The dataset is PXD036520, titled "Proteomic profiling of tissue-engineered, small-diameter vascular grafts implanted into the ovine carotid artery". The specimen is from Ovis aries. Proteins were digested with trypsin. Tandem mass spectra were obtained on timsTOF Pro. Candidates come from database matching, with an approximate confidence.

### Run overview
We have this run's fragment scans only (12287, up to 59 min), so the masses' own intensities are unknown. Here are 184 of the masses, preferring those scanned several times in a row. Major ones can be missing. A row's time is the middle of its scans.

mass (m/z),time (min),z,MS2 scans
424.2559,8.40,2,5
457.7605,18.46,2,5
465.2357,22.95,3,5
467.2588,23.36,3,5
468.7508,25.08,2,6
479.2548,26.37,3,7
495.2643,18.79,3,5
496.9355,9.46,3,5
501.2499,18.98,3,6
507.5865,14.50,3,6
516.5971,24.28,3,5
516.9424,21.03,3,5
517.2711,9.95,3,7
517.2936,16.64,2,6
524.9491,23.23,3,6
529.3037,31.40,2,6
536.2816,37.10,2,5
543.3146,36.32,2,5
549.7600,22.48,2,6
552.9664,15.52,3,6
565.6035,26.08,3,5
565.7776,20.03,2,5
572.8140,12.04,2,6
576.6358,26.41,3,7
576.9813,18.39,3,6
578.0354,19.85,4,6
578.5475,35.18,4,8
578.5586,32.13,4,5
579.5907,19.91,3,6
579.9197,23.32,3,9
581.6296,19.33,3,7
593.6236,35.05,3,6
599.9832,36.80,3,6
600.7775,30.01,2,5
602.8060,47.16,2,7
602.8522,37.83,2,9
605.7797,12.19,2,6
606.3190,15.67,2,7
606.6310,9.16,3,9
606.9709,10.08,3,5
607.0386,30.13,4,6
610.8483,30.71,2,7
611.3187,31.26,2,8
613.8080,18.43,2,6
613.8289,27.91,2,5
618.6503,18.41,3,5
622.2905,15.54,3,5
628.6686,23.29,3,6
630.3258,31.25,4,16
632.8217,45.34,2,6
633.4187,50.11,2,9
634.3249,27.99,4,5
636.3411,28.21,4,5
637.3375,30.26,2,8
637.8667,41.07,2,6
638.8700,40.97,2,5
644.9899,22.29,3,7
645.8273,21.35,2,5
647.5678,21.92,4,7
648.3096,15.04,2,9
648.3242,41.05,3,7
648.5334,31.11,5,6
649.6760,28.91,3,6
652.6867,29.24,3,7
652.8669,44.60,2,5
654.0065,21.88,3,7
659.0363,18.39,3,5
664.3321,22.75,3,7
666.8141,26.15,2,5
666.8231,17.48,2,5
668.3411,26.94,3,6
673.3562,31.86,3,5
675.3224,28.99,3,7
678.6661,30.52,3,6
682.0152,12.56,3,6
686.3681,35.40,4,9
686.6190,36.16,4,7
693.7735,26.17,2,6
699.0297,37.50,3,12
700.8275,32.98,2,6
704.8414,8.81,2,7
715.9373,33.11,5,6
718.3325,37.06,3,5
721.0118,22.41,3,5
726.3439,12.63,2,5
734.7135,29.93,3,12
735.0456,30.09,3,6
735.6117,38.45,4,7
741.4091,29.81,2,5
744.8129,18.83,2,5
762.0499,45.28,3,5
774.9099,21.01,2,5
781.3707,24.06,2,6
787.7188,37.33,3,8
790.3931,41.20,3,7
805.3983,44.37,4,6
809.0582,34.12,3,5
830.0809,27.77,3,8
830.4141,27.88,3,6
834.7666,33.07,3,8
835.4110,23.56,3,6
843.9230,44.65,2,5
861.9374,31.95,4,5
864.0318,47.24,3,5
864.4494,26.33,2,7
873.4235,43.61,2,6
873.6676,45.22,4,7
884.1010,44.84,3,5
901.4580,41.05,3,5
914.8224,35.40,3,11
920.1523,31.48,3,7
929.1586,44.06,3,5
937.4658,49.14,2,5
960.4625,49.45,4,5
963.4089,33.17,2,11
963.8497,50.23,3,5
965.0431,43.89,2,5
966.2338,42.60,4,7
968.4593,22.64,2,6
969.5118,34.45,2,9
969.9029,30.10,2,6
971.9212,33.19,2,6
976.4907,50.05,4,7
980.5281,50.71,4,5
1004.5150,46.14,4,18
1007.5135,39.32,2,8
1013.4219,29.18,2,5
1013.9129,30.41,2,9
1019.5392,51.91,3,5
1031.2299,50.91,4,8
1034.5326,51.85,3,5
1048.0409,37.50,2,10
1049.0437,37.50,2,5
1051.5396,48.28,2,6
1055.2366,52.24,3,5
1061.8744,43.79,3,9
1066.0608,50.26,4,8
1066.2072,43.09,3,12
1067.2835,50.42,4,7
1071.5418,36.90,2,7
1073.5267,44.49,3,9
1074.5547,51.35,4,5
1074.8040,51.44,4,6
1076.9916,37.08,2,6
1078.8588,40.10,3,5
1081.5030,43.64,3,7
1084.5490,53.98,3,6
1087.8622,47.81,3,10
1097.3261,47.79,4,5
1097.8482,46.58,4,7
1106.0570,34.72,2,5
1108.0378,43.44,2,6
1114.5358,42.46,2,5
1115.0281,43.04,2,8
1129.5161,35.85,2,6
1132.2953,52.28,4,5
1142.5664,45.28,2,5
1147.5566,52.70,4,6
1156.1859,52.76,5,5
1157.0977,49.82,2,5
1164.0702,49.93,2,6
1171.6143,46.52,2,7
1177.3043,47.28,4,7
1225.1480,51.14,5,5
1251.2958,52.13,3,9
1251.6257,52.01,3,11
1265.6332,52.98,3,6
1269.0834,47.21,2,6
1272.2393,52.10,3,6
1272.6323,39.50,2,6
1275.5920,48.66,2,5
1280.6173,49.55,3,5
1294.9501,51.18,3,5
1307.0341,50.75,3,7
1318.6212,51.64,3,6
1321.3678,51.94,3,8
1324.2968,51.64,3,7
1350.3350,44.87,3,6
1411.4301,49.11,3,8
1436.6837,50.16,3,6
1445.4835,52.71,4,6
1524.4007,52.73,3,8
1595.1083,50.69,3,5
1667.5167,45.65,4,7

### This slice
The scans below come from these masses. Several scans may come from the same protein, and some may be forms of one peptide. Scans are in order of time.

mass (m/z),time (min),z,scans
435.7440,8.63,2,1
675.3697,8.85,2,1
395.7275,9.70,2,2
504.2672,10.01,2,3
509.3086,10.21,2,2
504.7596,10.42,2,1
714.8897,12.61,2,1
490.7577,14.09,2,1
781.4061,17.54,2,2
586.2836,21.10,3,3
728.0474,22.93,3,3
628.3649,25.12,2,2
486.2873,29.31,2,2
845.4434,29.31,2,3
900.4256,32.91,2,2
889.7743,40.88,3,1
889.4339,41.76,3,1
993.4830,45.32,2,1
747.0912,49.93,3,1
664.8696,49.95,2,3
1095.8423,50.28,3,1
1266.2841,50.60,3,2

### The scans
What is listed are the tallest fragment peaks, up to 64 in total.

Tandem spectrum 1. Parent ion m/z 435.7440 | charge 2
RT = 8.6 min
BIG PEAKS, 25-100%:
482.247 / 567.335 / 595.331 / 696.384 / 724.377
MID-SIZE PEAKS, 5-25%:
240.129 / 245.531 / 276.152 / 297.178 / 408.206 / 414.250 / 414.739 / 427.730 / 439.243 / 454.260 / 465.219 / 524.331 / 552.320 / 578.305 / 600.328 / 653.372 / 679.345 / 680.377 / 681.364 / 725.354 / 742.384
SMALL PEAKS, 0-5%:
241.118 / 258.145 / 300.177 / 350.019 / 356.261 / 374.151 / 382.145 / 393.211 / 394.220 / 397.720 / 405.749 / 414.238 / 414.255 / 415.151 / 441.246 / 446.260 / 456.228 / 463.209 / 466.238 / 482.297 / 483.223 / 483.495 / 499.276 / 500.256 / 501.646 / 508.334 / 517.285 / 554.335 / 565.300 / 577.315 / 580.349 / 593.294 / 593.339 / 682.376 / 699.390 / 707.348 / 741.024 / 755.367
Putative peptide: [Carbamyl]-ARGPGLEK
Certainty: 90%
Competing matches: none close
Protein: Calponin-homology (CH) domain-containing protein (JEQ12_020190, A0A6P7DLX7)
Fragment ions: {"276.152": "y2", "446.260": "y4", "600.328": "y6", "482.247": "b5", "595.331": "b6", "724.377": "b7", "258.145": "y2-H2O", "408.206": "b4-NH3", "465.219": "b5-NH3", "577.315": "b6-H2O", "578.305": "b6-NH3", "707.348": "b7-NH3", "300.177": "a3", "567.335": "a6"}

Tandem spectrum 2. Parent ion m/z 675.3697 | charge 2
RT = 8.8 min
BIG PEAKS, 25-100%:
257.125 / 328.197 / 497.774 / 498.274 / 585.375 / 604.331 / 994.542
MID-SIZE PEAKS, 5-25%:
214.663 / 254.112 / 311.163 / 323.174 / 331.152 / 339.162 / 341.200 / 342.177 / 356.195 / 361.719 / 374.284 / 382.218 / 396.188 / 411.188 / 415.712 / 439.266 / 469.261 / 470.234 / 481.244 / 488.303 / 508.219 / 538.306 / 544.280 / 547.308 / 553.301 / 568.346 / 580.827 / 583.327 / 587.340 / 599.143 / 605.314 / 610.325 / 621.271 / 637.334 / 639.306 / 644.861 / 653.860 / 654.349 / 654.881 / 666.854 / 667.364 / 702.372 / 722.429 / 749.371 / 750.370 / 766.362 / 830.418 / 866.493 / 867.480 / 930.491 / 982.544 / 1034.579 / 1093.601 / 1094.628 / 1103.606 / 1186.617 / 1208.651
Putative peptide: [Carbamyl]-VNVGAGSHPNKVK
Certainty: 85%
Competing matches: none close
Protein: Calponin-homology (CH) domain-containing protein (JEQ12_020190, A0A6P7DLX7)
Fragment ions: {"585.375": "y5", "722.429": "y6", "361.719": "y6^2+", "866.493": "y8", "469.261": "y9^2+", "994.542": "y10", "497.774": "y10^2+", "1093.601": "y11", "547.308": "y11^2+", "604.331": "y12^2+", "257.125": "b2", "356.195": "b3", "568.346": "y5-NH3", "538.306": "y11-H2O^2+", "339.162": "b3-NH3", "396.188": "b4-NH3", "1186.617": "b12-NH3", "328.197": "a3", "666.854": "precursor-NH3^2+", "342.177": "int NVGA", "439.266": "int PNKV", "498.274": "y10^2+ iso1"}

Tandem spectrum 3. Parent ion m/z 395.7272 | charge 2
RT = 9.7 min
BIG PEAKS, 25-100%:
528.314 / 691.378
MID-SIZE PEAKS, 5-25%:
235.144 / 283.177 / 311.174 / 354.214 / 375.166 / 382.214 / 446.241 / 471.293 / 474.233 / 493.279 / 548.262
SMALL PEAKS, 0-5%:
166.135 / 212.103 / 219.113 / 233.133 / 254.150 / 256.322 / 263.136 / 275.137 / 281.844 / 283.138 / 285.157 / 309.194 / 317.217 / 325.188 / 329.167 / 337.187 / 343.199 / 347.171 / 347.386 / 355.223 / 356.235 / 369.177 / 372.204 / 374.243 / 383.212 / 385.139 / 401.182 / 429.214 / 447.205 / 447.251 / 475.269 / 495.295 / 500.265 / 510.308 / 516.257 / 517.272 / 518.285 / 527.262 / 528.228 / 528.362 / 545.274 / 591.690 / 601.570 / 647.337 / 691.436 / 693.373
Putative peptide: VYGPGVAK
Certainty: 99%
Competing matches: none close
Protein: Calponin-homology (CH) domain-containing protein (JEQ12_020190, A0A6P7DLX7)
Fragment ions: {"317.217": "y3", "374.243": "y4", "471.293": "y5", "528.314": "y6", "691.378": "y7", "263.136": "b2", "474.233": "b5", "235.144": "a2", "446.241": "a5", "212.103": "int GPG", "254.150": "int PGV", "311.174": "int GPGV", "325.188": "int PGVA", "375.166": "int YGPG"}

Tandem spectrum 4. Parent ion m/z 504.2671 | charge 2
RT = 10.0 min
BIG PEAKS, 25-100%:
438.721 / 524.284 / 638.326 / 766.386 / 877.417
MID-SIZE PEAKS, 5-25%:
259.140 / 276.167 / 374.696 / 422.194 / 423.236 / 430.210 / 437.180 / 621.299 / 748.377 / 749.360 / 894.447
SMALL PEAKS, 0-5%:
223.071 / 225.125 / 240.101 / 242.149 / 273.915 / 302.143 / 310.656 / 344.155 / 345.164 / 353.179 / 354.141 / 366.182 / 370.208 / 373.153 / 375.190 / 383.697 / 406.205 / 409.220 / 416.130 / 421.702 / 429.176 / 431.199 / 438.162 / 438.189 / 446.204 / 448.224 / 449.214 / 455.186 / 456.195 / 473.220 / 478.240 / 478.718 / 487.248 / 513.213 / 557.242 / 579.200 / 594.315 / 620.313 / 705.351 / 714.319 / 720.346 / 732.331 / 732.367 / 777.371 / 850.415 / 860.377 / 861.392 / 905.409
Putative peptide: IQQNTFTR
Certainty: 99%
Competing matches: none close
Protein: Calponin-homology (CH) domain-containing protein (JEQ12_020190, A0A6P7DLX7)
Fragment ions: {"276.167": "y2", "423.236": "y3", "524.284": "y4", "638.326": "y5", "766.386": "y6", "383.697": "y6^2+", "894.447": "y7", "242.149": "b2", "370.208": "b3", "732.367": "b6", "259.140": "y2-NH3", "406.205": "y3-NH3", "620.313": "y5-H2O", "621.299": "y5-NH3", "748.377": "y6-H2O", "749.360": "y6-NH3", "374.696": "y6-H2O^2+", "877.417": "y7-NH3", "438.721": "y7-H2O^2+", "225.125": "b2-NH3", "353.179": "b3-NH3", "344.155": "int QNT"}

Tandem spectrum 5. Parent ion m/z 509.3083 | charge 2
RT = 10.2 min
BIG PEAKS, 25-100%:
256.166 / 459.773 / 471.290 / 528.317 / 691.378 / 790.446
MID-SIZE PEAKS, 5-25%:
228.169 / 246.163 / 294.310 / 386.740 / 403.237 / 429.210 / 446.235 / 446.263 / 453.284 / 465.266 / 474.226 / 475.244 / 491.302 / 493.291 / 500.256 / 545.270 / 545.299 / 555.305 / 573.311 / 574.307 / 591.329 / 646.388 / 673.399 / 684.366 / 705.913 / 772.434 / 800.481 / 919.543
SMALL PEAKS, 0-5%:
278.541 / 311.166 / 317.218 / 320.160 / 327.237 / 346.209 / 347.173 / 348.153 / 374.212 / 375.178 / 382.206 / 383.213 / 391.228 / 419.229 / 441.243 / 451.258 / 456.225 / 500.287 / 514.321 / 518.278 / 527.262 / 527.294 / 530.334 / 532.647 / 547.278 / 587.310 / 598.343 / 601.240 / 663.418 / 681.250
Compared with scan 3, this peptide measures about 227.16 Da heavier. The peaks in common include that scan's y3, y5, y6 and y7.
Putative peptide: VKVYGPGVAK
Certainty: 99%
Competing matches: none close
Protein: Calponin-homology (CH) domain-containing protein (JEQ12_020190, A0A6P7DLX7)
Fragment ions: {"317.218": "y3", "471.290": "y5", "528.317": "y6", "691.378": "y7", "790.446": "y8", "459.773": "y9^2+", "228.169": "b2", "327.237": "b3", "800.481": "b8", "451.258": "y9-NH3^2+", "684.366": "b7-NH3", "320.160": "int VYG"}

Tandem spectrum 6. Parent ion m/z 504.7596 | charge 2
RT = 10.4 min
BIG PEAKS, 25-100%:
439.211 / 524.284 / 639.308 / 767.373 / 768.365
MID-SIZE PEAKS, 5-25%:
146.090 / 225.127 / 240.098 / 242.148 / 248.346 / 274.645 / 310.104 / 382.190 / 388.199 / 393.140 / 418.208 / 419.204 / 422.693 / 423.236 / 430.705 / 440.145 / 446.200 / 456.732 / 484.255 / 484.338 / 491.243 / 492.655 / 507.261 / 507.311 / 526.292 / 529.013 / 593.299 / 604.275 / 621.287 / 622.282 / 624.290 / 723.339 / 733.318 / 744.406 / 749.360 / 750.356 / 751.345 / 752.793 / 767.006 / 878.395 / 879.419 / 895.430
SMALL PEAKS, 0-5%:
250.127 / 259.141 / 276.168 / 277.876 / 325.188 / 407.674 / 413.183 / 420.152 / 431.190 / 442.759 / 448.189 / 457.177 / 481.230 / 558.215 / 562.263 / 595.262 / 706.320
Relative to scan 4, this peptide measures about 0.98 Da heavier. Recurring here: scan 4's b2, y2, y3 and y4. Shifted by that mass: scan 4's y5 to 639.308, y6 to 767.373, y7 to 895.430.
Putative peptide: IQQN[Deamidated]TFTR
Certainty: 99%
Competing matches: none close
Protein: Calponin-homology (CH) domain-containing protein (JEQ12_020190, A0A6P7DLX7)
Fragment ions: {"276.168": "y2", "423.236": "y3", "524.284": "y4", "639.308": "y5", "767.373": "y6", "895.430": "y7", "242.148": "b2", "259.141": "y2-NH3", "507.261": "y4-NH3", "622.282": "y5-NH3", "749.360": "y6-H2O", "878.395": "y7-NH3", "439.211": "y7-H2O^2+", "225.127": "b2-NH3"}

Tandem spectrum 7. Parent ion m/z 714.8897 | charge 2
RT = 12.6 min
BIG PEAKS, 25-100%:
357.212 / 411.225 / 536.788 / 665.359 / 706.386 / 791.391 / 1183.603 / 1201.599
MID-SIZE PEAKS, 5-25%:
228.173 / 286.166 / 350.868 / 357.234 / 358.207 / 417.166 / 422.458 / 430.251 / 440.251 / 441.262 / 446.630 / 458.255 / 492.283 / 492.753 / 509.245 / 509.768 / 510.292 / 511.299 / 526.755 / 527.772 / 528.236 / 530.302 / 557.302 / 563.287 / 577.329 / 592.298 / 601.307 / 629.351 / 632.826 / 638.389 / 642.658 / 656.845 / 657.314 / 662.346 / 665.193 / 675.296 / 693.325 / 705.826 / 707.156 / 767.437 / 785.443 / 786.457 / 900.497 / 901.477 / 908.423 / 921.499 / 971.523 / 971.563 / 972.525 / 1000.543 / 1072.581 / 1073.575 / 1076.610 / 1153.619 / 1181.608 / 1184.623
Putative peptide: VKETADFKVYTK
Certainty: 99%
Competing matches: none close
Protein: Calponin-homology (CH) domain-containing protein (JEQ12_020190, A0A6P7DLX7)
Fragment ions: {"411.225": "y3", "510.292": "y4", "638.389": "y5", "785.443": "y6", "900.497": "y7", "971.523": "y8", "1072.581": "y9", "536.788": "y9^2+", "1201.599": "y10", "601.307": "y10^2+", "665.359": "y11^2+", "228.173": "b2", "357.212": "b3", "458.255": "b4", "791.391": "b7", "1181.608": "b10", "492.283": "y4-H2O", "767.437": "y6-H2O", "527.772": "y9-H2O^2+", "1183.603": "y10-H2O", "592.298": "y10-H2O^2+", "656.845": "y11-NH3^2+", "440.251": "b4-H2O", "901.477": "b8-H2O", "1000.543": "b9-H2O", "632.826": "b11-H2O^2+", "1153.619": "a10", "706.386": "precursor-NH3^2+"}

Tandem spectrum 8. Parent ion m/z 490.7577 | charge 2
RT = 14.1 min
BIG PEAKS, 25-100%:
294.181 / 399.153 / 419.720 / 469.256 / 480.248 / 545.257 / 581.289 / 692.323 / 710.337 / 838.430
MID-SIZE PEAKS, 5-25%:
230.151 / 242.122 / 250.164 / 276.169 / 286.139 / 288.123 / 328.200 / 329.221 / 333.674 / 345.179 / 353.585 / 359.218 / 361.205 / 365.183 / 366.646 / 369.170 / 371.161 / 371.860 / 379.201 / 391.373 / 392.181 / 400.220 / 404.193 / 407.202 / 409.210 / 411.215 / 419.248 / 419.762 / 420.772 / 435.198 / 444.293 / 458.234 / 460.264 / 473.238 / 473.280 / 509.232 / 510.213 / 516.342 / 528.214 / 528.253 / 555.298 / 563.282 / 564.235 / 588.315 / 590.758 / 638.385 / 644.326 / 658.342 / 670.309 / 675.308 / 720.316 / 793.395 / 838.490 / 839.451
Putative peptide: [Carbamyl]-VKETADFK
Certainty: 90%
Competing matches: none close
Protein: Calponin-homology (CH) domain-containing protein (JEQ12_020190, A0A6P7DLX7)
Fragment ions: {"294.181": "y2", "409.210": "y3", "480.248": "y4", "581.289": "y5", "710.337": "y6", "838.430": "y7", "419.720": "y7^2+", "400.220": "b3", "276.169": "y2-H2O", "392.181": "y3-NH3", "563.282": "y5-H2O", "692.323": "y6-H2O", "670.309": "b6-NH3"}

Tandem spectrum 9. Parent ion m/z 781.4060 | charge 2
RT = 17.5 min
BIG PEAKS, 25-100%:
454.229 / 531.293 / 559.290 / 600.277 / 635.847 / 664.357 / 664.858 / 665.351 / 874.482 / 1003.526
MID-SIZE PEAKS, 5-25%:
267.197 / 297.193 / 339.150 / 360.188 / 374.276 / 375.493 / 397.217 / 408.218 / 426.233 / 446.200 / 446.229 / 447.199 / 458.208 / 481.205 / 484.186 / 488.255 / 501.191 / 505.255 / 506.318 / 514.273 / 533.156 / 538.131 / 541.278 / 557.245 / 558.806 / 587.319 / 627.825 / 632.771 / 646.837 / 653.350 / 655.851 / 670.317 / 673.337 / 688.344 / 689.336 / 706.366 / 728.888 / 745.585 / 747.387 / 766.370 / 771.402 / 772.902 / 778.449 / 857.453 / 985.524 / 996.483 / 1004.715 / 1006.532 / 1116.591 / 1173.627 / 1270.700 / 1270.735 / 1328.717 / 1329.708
Putative peptide: AYGPGIEPTGNMVKK
Certainty: 99%
Competing matches: none close
Protein: Calponin-homology (CH) domain-containing protein (JEQ12_020190, A0A6P7DLX7)
Fragment ions: {"374.276": "y3", "874.482": "y8", "1003.526": "y9", "1116.591": "y10", "558.806": "y10^2+", "1173.627": "y11", "587.319": "y11^2+", "1270.700": "y12", "635.847": "y12^2+", "664.357": "y13^2+", "446.200": "b5", "559.290": "b6", "688.344": "b7", "857.453": "y8-NH3", "985.524": "y9-H2O", "655.851": "y13-NH3^2+", "541.278": "b6-H2O", "670.317": "b7-H2O", "531.293": "a6", "772.902": "precursor-NH3^2+", "600.277": "int PTGNMV", "664.858": "y13^2+ iso1"}

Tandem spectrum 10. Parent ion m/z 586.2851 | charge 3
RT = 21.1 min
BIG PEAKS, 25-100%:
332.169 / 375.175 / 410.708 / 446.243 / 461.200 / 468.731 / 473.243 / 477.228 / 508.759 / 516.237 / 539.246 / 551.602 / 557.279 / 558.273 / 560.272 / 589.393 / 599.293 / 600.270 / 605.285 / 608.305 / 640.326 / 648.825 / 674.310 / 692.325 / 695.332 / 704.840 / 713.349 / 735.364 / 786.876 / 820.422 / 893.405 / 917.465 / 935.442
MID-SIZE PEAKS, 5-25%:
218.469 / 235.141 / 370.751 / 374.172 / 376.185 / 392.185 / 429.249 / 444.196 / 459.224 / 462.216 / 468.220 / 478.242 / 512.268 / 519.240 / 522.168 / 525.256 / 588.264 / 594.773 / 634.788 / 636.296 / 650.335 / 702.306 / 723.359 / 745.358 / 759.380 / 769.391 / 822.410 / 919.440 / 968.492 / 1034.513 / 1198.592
Putative peptide: SPFEVYVDKSQGDASK
Certainty: 99%
Competing matches: none close
Protein: Calponin-homology (CH) domain-containing protein (JEQ12_020190, A0A6P7DLX7)
Fragment ions: {"477.228": "y5", "605.285": "y6", "692.325": "y7", "820.422": "y8", "410.708": "y8^2+", "935.442": "y9", "468.220": "y9^2+", "1034.513": "y10", "599.293": "y11^2+", "648.825": "y12^2+", "713.349": "y13^2+", "786.876": "y14^2+", "461.200": "b4", "560.272": "b5", "822.410": "b7", "459.224": "y5-H2O", "588.264": "y6-NH3", "674.310": "y7-H2O", "508.759": "y10-H2O^2+", "704.840": "y13-NH3^2+", "374.172": "int PFE", "376.185": "int FEV", "392.185": "int EVY", "473.243": "int PFEV", "539.246": "int FEVY"}

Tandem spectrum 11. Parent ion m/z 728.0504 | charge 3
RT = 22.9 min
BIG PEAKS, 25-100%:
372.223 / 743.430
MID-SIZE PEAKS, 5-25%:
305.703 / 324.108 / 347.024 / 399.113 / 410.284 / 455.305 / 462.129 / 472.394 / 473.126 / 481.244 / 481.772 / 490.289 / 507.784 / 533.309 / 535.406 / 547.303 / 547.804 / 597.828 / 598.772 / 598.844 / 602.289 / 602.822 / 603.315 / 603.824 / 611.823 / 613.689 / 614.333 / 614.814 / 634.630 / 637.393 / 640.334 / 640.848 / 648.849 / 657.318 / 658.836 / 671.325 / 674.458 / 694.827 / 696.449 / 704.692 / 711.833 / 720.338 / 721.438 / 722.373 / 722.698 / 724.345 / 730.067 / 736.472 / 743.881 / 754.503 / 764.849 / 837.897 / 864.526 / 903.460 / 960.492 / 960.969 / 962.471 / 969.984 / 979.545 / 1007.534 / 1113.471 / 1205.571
Putative peptide: APLKVQVQDNEGC[Carbamidomethyl]PVEATVK
Certainty: 90%
Competing matches: none close
Protein: Calponin-homology (CH) domain-containing protein (JEQ12_020190, A0A6P7DLX7)
Fragment ions: {"547.303": "y5", "743.430": "y7", "372.223": "y7^2+", "903.460": "y8", "960.492": "y9", "602.289": "y11^2+", "1007.534": "y18^2+", "410.284": "b4", "637.393": "b6", "736.472": "b7", "864.526": "b8", "979.545": "b9", "490.289": "b9^2+", "611.823": "b11^2+", "640.334": "b12^2+", "720.338": "b13^2+", "764.849": "y14-NH3^2+", "481.772": "b9-NH3^2+", "602.822": "b11-H2O^2+", "603.315": "b11-NH3^2+", "711.833": "b13-NH3^2+", "722.373": "precursor-NH3^3+"}

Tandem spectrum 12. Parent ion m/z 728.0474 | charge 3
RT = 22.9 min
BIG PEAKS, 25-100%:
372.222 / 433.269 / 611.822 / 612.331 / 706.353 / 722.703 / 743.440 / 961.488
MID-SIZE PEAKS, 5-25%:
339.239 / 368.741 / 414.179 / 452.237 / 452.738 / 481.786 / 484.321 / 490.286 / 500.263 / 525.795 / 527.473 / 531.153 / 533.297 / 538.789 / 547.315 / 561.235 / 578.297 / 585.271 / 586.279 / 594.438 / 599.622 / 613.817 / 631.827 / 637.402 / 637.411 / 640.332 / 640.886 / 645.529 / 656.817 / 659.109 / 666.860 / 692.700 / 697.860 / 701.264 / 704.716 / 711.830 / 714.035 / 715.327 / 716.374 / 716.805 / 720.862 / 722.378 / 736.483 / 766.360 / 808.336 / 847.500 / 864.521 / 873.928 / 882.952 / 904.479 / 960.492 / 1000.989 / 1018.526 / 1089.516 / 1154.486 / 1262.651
The same precursor as scan 11 and at about the same time. Shared peaks include that scan's b8, b9^2+, b11^2+, b12^2+, y5, y7, y7^2+ and y9.
Putative peptide: APLKVQVQDNEGC[Carbamidomethyl]PVEATVK
Certainty: 99%
Competing matches: none close
Protein: Calponin-homology (CH) domain-containing protein (JEQ12_020190, A0A6P7DLX7)
Fragment ions: {"547.315": "y5", "743.440": "y7", "372.222": "y7^2+", "452.237": "y8^2+", "960.492": "y9", "1089.516": "y10", "637.402": "b6", "736.483": "b7", "368.741": "b7^2+", "864.521": "b8", "490.286": "b9^2+", "611.822": "b11^2+", "640.332": "b12^2+", "882.952": "b16^2+", "1018.526": "b19^2+", "715.327": "y13-NH3^2+", "847.500": "b8-NH3", "538.789": "b10-NH3^2+", "1262.651": "b12-NH3", "631.827": "b12-NH3^2+", "711.830": "b13-NH3^2+", "873.928": "b16-H2O^2+", "722.378": "precursor-NH3^3+", "339.239": "int PLK"}

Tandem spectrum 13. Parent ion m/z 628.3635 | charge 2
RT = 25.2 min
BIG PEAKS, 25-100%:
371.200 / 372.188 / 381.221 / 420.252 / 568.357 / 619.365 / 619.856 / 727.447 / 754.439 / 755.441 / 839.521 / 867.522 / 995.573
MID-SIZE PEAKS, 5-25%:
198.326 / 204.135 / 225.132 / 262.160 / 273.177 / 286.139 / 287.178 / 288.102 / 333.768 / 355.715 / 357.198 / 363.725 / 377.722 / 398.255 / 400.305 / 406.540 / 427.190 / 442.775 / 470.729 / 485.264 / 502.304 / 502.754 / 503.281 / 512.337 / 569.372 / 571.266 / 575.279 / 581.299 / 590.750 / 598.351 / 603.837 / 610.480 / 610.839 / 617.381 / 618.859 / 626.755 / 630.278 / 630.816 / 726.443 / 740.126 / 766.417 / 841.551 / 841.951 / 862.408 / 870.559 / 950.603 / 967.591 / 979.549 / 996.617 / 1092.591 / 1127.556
Putative peptide: QRLLGWIQNK
Certainty: 95%
Competing matches: none close
Protein: Calponin-homology (CH) domain-containing protein (JEQ12_020190, A0A6P7DLX7)
Fragment ions: {"502.304": "y4", "398.255": "b3", "568.357": "b5", "754.439": "b6", "377.722": "b6^2+", "867.522": "b7", "995.573": "b8", "372.188": "y3-NH3", "485.264": "y4-NH3", "381.221": "b3-NH3", "1092.591": "b9-NH3", "726.443": "a6", "839.521": "a7", "967.591": "a8", "619.365": "precursor-H2O^2+", "619.856": "precursor-NH3^2+"}

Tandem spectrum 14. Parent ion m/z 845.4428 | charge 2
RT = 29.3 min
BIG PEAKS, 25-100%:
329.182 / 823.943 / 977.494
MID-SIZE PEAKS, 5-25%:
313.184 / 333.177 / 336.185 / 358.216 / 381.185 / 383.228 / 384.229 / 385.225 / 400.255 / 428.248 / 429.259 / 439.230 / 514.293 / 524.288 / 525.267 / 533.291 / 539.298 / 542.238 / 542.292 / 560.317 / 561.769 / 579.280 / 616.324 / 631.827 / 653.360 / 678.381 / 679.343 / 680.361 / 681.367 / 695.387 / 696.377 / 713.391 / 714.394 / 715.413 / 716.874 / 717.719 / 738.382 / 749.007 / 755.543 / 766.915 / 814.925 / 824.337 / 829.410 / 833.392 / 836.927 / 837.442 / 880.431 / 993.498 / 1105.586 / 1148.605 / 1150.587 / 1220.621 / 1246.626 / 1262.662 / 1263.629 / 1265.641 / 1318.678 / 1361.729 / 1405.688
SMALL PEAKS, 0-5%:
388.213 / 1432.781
Putative peptide: TGVAVNK[Carbamyl]PAEFTVDAK
Certainty: 90%
Competing matches: none close
Protein: Calponin-homology (CH) domain-containing protein (JEQ12_020190, A0A6P7DLX7)
Fragment ions: {"333.177": "y3", "533.291": "y5", "680.361": "y6", "880.431": "y8", "977.494": "y9", "1148.605": "y10", "1262.662": "y11", "631.827": "y11^2+", "1361.729": "y12", "681.367": "y12^2+", "716.874": "y13^2+", "329.182": "b4", "428.248": "b5", "542.292": "b6", "713.391": "b7", "524.288": "b6-H2O", "525.267": "b6-NH3", "695.387": "b7-H2O", "696.377": "b7-NH3", "993.498": "b10-NH3", "400.255": "a5", "836.927": "precursor-NH3^2+"}

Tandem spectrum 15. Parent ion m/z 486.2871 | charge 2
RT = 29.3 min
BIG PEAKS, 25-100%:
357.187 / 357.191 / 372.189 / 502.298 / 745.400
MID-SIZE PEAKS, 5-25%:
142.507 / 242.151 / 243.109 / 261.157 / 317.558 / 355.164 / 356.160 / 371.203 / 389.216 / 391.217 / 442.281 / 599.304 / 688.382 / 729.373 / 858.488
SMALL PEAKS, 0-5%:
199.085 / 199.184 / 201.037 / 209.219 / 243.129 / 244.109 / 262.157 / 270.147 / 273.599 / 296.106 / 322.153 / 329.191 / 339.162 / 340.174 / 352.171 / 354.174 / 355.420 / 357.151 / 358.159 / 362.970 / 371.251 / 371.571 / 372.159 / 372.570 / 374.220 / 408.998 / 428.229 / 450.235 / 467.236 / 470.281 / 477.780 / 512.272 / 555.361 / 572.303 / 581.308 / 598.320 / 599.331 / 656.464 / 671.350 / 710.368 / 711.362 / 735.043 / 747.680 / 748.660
Putative peptide: LLGWIQNK
Certainty: 99%
Competing matches: none close
Protein: Calponin-homology (CH) domain-containing protein (JEQ12_020190, A0A6P7DLX7)
Fragment ions: {"261.157": "y2", "389.216": "y3", "502.298": "y4", "688.382": "y5", "745.400": "y6", "858.488": "y7", "470.281": "b4", "371.203": "y3-H2O", "372.189": "y3-NH3", "671.350": "y5-NH3", "199.184": "a2", "442.281": "a4", "477.780": "precursor-NH3^2+", "242.151": "int IQ", "243.109": "int QN", "244.109": "int GW", "357.191": "int LGW", "428.229": "int WIQ"}

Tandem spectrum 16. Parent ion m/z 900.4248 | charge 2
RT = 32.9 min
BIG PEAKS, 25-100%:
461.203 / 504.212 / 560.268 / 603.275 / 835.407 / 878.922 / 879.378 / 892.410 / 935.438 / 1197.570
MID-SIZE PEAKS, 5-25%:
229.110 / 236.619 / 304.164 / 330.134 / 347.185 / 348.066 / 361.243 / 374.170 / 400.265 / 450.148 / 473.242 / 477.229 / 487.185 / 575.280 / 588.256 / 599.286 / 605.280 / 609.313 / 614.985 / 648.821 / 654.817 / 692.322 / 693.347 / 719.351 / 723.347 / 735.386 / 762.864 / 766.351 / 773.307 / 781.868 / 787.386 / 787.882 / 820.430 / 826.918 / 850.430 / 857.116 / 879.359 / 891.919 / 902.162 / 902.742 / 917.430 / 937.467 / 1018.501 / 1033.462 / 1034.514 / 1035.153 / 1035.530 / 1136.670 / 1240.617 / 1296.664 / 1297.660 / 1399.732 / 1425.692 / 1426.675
Against scan 10, the neutral mass is about 43.00 Da heavier. Recurring here: that scan's y5, y6, y7, y8, y9, y10, y11^2+ and y12^2+. Shifted by that mass: that scan's b4 to 504.212, b5 to 603.275.
Putative peptide: [Carbamyl]-SPFEVYVDKSQGDASK
Certainty: 90%
Competing matches: none close
Protein: Calponin-homology (CH) domain-containing protein (JEQ12_020190, A0A6P7DLX7)
Fragment ions: {"477.229": "y5", "605.280": "y6", "692.322": "y7", "820.430": "y8", "935.438": "y9", "1034.514": "y10", "1197.570": "y11", "599.286": "y11^2+", "1296.664": "y12", "648.821": "y12^2+", "1425.692": "y13", "835.407": "y15^2+", "504.212": "b4", "603.275": "b5", "766.351": "b6", "588.256": "y6-NH3", "917.430": "y9-H2O", "575.280": "a5", "891.919": "precursor-NH3^2+", "374.170": "int PFE", "473.242": "int PFEV", "1297.660": "y12 iso1"}

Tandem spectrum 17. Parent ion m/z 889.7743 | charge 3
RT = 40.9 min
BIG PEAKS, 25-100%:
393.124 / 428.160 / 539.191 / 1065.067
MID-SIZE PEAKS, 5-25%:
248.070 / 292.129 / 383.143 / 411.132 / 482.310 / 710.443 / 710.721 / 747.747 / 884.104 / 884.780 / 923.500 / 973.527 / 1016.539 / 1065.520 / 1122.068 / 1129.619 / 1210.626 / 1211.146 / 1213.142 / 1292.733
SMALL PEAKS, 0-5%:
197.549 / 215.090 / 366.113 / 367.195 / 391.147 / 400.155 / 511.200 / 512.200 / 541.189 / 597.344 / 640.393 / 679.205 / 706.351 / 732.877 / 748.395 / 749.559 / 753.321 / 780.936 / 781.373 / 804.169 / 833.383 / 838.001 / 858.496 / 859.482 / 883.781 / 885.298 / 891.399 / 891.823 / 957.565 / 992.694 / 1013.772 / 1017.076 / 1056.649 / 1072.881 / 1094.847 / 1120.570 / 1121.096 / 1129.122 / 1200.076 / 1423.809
Putative peptide: C[Carbamidomethyl]SYQPSVEGVHMVHVTFAGVPIPR
Certainty: 90%
Competing matches: none close
Protein: Calponin-homology (CH) domain-containing protein (JEQ12_020190, A0A6P7DLX7)
Fragment ions: {"482.310": "y4", "957.565": "y9", "597.344": "y11^2+", "1292.733": "y12", "1423.809": "y13", "780.936": "y14^2+", "923.500": "y17^2+", "1016.539": "y19^2+", "1065.067": "y20^2+", "1210.626": "y22^2+", "248.070": "b2", "411.132": "b3", "539.191": "b4", "1120.570": "y21-NH3^2+", "393.124": "b3-H2O", "383.143": "a3", "511.200": "a4", "883.781": "precursor-H2O^3+", "884.104": "precursor-NH3^3+", "292.129": "int YQ"}

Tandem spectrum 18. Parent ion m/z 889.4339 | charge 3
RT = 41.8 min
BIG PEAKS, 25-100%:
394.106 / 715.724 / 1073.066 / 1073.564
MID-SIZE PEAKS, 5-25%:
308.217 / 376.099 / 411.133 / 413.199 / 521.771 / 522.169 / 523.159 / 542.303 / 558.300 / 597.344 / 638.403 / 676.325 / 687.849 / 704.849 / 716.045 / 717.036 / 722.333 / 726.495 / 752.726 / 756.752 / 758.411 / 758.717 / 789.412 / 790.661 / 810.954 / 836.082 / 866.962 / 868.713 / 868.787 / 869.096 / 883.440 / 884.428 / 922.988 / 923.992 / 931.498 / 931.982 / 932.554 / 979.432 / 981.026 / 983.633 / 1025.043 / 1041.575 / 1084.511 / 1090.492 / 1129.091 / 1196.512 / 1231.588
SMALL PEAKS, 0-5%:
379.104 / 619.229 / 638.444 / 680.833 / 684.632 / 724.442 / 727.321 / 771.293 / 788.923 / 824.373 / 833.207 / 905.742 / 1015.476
Putative peptide: C[Pyro-carbamidomethyl]SYQPSVEGVHM[Oxidation]VHVTFAGVPIPR
Certainty: 40%
Competing matches: none close
Protein: Calponin-homology (CH) domain-containing protein (JEQ12_020190, A0A6P7DLX7), if the peptide is right
Fragment ions: {"638.403": "y6", "597.344": "y11^2+", "788.923": "y14^2+", "866.962": "y16^2+", "931.498": "y17^2+", "981.026": "y18^2+", "1073.066": "y20^2+", "394.106": "b3", "522.169": "b4", "619.229": "b5", "979.432": "b17^2+", "922.988": "y17-NH3^2+", "376.099": "b3-H2O", "883.440": "precursor-H2O^3+"}

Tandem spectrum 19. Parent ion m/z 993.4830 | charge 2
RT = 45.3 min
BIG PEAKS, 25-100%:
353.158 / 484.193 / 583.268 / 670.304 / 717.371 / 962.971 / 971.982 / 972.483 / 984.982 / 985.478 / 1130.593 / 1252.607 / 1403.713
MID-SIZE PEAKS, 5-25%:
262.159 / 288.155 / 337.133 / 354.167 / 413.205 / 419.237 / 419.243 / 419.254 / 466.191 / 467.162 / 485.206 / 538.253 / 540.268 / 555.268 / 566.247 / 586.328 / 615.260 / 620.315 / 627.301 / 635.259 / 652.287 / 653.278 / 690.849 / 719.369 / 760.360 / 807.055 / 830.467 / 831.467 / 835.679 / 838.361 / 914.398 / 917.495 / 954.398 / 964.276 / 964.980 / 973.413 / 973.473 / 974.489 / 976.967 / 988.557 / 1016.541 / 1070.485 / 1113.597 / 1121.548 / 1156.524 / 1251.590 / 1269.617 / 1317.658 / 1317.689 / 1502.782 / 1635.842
Putative peptide: [Carbamyl]-HTAMVSWGGVSIPNSPFR
Certainty: 85%
Competing matches: none close
Protein: Calponin-homology (CH) domain-containing protein (JEQ12_020190, A0A6P7DLX7)
Fragment ions: {"419.243": "y3", "620.315": "y5", "717.371": "y6", "830.467": "y7", "917.495": "y8", "1016.541": "y9", "1130.593": "y11", "1403.713": "y13", "1502.782": "y14", "353.158": "b3", "484.193": "b4", "583.268": "b5", "670.304": "b6", "1156.524": "b11", "1269.617": "b12", "466.191": "b4-H2O", "652.287": "b6-H2O", "838.361": "b7-H2O", "1251.590": "b12-H2O", "984.982": "precursor-NH3^2+", "985.478": "precursor-NH3^2+ iso1"}

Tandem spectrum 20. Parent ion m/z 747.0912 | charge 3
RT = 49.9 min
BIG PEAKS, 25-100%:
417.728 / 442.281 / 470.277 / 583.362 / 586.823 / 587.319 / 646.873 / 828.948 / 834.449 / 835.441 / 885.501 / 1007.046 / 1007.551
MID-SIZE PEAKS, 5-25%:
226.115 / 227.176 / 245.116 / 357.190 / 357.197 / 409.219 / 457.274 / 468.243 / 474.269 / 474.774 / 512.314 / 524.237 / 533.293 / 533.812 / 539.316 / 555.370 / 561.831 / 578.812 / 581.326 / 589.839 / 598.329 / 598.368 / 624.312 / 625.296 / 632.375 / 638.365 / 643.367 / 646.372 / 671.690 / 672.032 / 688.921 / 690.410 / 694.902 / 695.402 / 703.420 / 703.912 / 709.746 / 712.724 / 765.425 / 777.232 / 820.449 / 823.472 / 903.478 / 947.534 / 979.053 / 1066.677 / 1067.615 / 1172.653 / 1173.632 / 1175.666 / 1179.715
Putative peptide: LLGWIQN[Deamidated]KLPQLPITNFSR
Certainty: 70%
Competing matches: LLGWIQ[Deamidated]NKLPQLPITNFSR (confidence 20%); LLGWIQNKLPQ[Deamidated]LPITNFSR (confidence 5%)
The site of the modification is ambiguous.
Protein: Calponin-homology (CH) domain-containing protein (JEQ12_020190, A0A6P7DLX7)
Fragment ions (first sequence): {"409.219": "y3", "624.312": "y5", "834.449": "y7", "417.728": "y7^2+", "947.534": "y8", "474.269": "y8^2+", "1172.653": "y10", "586.823": "y10^2+", "643.367": "y11^2+", "885.501": "y15^2+", "1007.046": "y17^2+", "227.176": "b2", "470.277": "b4", "583.362": "b5", "1067.615": "b9", "646.873": "b11^2+", "703.420": "b12^2+", "820.449": "y14-NH3^2+", "638.365": "b11-NH3^2+", "694.902": "b12-NH3^2+", "442.281": "a4", "555.370": "a5", "357.190": "int LGW", "1007.551": "y17^2+ iso1"}

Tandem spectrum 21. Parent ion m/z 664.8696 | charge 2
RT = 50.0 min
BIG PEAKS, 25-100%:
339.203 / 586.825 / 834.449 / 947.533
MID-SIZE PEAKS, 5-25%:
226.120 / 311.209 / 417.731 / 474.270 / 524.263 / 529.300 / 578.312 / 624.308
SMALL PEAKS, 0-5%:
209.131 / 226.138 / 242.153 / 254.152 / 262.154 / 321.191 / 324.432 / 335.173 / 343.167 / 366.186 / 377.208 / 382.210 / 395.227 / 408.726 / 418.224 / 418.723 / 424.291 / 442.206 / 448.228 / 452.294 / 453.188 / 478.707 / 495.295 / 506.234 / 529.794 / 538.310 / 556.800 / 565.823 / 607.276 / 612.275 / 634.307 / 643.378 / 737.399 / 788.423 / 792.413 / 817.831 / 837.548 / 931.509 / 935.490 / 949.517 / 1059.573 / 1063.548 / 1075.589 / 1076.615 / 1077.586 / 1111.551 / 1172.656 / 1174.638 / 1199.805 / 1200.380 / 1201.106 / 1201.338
Putative peptide: [Carbamyl]-LPQLPITNFSR
Certainty: 90%
Competing matches: none close
Protein: Calponin-homology (CH) domain-containing protein (JEQ12_020190, A0A6P7DLX7)
Fragment ions: {"262.154": "y2", "624.308": "y5", "737.399": "y6", "834.449": "y7", "417.731": "y7^2+", "947.533": "y8", "474.270": "y8^2+", "1075.589": "y9", "1172.656": "y10", "586.825": "y10^2+", "254.152": "b2", "382.210": "b3", "495.295": "b4", "506.234": "y4-NH3", "607.276": "y5-NH3", "408.726": "y7-H2O^2+", "529.300": "y9-H2O^2+", "529.794": "y9-NH3^2+", "578.312": "y10-NH3^2+", "226.120": "int PQ", "242.153": "int QL", "339.203": "int PQL"}

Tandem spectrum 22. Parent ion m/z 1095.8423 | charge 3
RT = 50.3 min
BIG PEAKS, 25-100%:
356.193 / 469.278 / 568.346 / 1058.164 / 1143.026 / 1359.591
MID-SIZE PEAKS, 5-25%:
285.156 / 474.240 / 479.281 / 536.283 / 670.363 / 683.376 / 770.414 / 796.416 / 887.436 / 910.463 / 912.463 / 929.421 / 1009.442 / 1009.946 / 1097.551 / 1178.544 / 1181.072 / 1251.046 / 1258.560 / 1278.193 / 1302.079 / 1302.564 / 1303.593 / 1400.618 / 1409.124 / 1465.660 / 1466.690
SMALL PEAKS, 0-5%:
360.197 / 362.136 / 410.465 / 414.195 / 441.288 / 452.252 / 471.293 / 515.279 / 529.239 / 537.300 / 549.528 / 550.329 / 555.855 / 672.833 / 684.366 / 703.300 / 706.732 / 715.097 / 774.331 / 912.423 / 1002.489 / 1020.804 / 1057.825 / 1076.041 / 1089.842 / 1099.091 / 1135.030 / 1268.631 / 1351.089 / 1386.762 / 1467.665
Putative peptide: [Carbamyl]-ALGALVDSC[Carbamidomethyl]APGLC[Carbamidomethyl]PDWDSWDASKPVNNAR
Certainty: 90%
Competing matches: none close
Protein: Calponin-homology (CH) domain-containing protein (JEQ12_020190, A0A6P7DLX7)
Fragment ions: {"360.197": "y3", "474.240": "y4", "670.363": "y6", "536.283": "y10^2+", "672.833": "y12^2+", "1009.442": "y17^2+", "1143.026": "y20^2+", "1178.544": "y21^2+", "1258.560": "y22^2+", "1302.079": "y23^2+", "1359.591": "y24^2+", "1409.124": "y25^2+", "1465.660": "y26^2+", "1057.825": "y29^3+", "285.156": "b3", "356.193": "b4", "469.278": "b5", "568.346": "b6", "683.376": "b7", "1268.631": "b13", "1400.618": "y25-NH3^2+", "912.423": "b9-H2O", "1089.842": "precursor-H2O^3+", "1009.946": "y17^2+ iso1"}

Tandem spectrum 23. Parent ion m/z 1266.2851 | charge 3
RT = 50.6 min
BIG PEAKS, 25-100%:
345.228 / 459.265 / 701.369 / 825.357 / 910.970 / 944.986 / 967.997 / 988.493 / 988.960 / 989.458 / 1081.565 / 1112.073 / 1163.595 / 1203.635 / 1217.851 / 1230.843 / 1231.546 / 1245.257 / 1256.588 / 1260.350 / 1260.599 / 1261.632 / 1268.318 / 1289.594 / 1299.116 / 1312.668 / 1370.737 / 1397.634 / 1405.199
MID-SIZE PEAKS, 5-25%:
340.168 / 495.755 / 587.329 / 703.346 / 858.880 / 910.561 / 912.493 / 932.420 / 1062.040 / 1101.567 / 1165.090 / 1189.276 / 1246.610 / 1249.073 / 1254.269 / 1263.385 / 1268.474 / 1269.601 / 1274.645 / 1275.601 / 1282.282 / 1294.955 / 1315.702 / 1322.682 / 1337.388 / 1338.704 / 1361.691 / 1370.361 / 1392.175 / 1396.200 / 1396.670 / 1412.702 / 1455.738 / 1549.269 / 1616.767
Putative peptide: QKDLGDGVYGFEYYPMIPGTYTVTITWGGQNIGR
Certainty: 90%
Competing matches: none close
Protein: Calponin-homology (CH) domain-containing protein (JEQ12_020190, A0A6P7DLX7)
Fragment ions: {"345.228": "y3", "459.265": "y4", "587.329": "y5", "701.369": "y7", "988.493": "y9", "1101.567": "y10", "910.970": "y17^2+", "1081.565": "y20^2+", "932.420": "b16^2+", "988.960": "b17^2+", "1405.199": "b25^2+", "1289.594": "b23-NH3^2+", "1396.670": "b25-NH3^2+", "1260.599": "precursor-NH3^3+"}

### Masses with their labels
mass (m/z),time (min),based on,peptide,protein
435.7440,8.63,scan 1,[Carbamyl]-ARGPGLEK,Calponin-homology (CH) domain-containing protein (A0A6P7DLX7)
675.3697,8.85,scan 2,[Carbamyl]-VNVGAGSHPNKVK,Calponin-homology (CH) domain-containing protein (A0A6P7DLX7)
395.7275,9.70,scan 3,VYGPGVAK,Calponin-homology (CH) domain-containing protein (A0A6P7DLX7)
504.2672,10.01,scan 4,IQQNTFTR,Calponin-homology (CH) domain-containing protein (A0A6P7DLX7)
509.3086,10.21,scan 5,VKVYGPGVAK,Calponin-homology (CH) domain-containing protein (A0A6P7DLX7)
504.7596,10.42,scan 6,IQQN[Deamidated]TFTR,Calponin-homology (CH) domain-containing protein (A0A6P7DLX7)
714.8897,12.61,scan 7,VKETADFKVYTK,Calponin-homology (CH) domain-containing protein (A0A6P7DLX7)
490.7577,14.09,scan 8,[Carbamyl]-VKETADFK,Calponin-homology (CH) domain-containing protein (A0A6P7DLX7)
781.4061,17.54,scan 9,AYGPGIEPTGNMVKK,Calponin-homology (CH) domain-containing protein (A0A6P7DLX7)
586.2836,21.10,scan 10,SPFEVYVDKSQGDASK,Calponin-homology (CH) domain-containing protein (A0A6P7DLX7)
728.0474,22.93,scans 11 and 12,APLKVQVQDNEGC[Carbamidomethyl]PVEATVK,Calponin-homology (CH) domain-containing protein (A0A6P7DLX7)
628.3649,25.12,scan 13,QRLLGWIQNK,Calponin-homology (CH) domain-containing protein (A0A6P7DLX7)
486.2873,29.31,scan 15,LLGWIQNK,Calponin-homology (CH) domain-containing protein (A0A6P7DLX7)
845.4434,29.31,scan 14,TGVAVNK[Carbamyl]PAEFTVDAK,Calponin-homology (CH) domain-containing protein (A0A6P7DLX7)
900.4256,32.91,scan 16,[Carbamyl]-SPFEVYVDKSQGDASK,Calponin-homology (CH) domain-containing protein (A0A6P7DLX7)
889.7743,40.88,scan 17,C[Carbamidomethyl]SYQPSVEGVHMVHVTFAGVPIPR,Calponin-homology (CH) domain-containing protein (A0A6P7DLX7)
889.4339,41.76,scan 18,C[Pyro-carbamidomethyl]SYQPSVEGVHM[Oxidation]VHVTFAGVPIPR (only a guess),"Calponin-homology (CH) domain-containing protein (A0A6P7DLX7), if the peptide is right"
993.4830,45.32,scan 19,[Carbamyl]-HTAMVSWGGVSIPNSPFR,Calponin-homology (CH) domain-containing protein (A0A6P7DLX7)
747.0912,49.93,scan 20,LLGWIQN[Deamidated]KLPQLPITNFSR (site uncertain),Calponin-homology (CH) domain-containing protein (A0A6P7DLX7)
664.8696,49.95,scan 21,[Carbamyl]-LPQLPITNFSR,Calponin-homology (CH) domain-containing protein (A0A6P7DLX7)
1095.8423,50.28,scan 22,[Carbamyl]-ALGALVDSC[Carbamidomethyl]APGLC[Carbamidomethyl]PDWDSWDASKPVNNAR,Calponin-homology (CH) domain-containing protein (A0A6P7DLX7)
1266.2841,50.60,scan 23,QKDLGDGVYGFEYYPMIPGTYTVTITWGGQNIGR,Calponin-homology (CH) domain-containing protein (A0A6P7DLX7)

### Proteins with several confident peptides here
- Scans 1, 2, 3, 4, 5, 6, 7, 8, 9, 10, 11, 12, 13, 14, 15, 16, 17, 19, 20, 21, 22 and 23: 19 peptides of Calponin-homology (CH) domain-containing protein (JEQ12_020190, A0A6P7DLX7). These scans cover residues 44-51, 170-190, 197-226, 286-300, 368-383, 444-467, 497-508, 530-563, 677-700, 705-724 and 743-781 of its 2639 residues. Scan 18 may belong here too.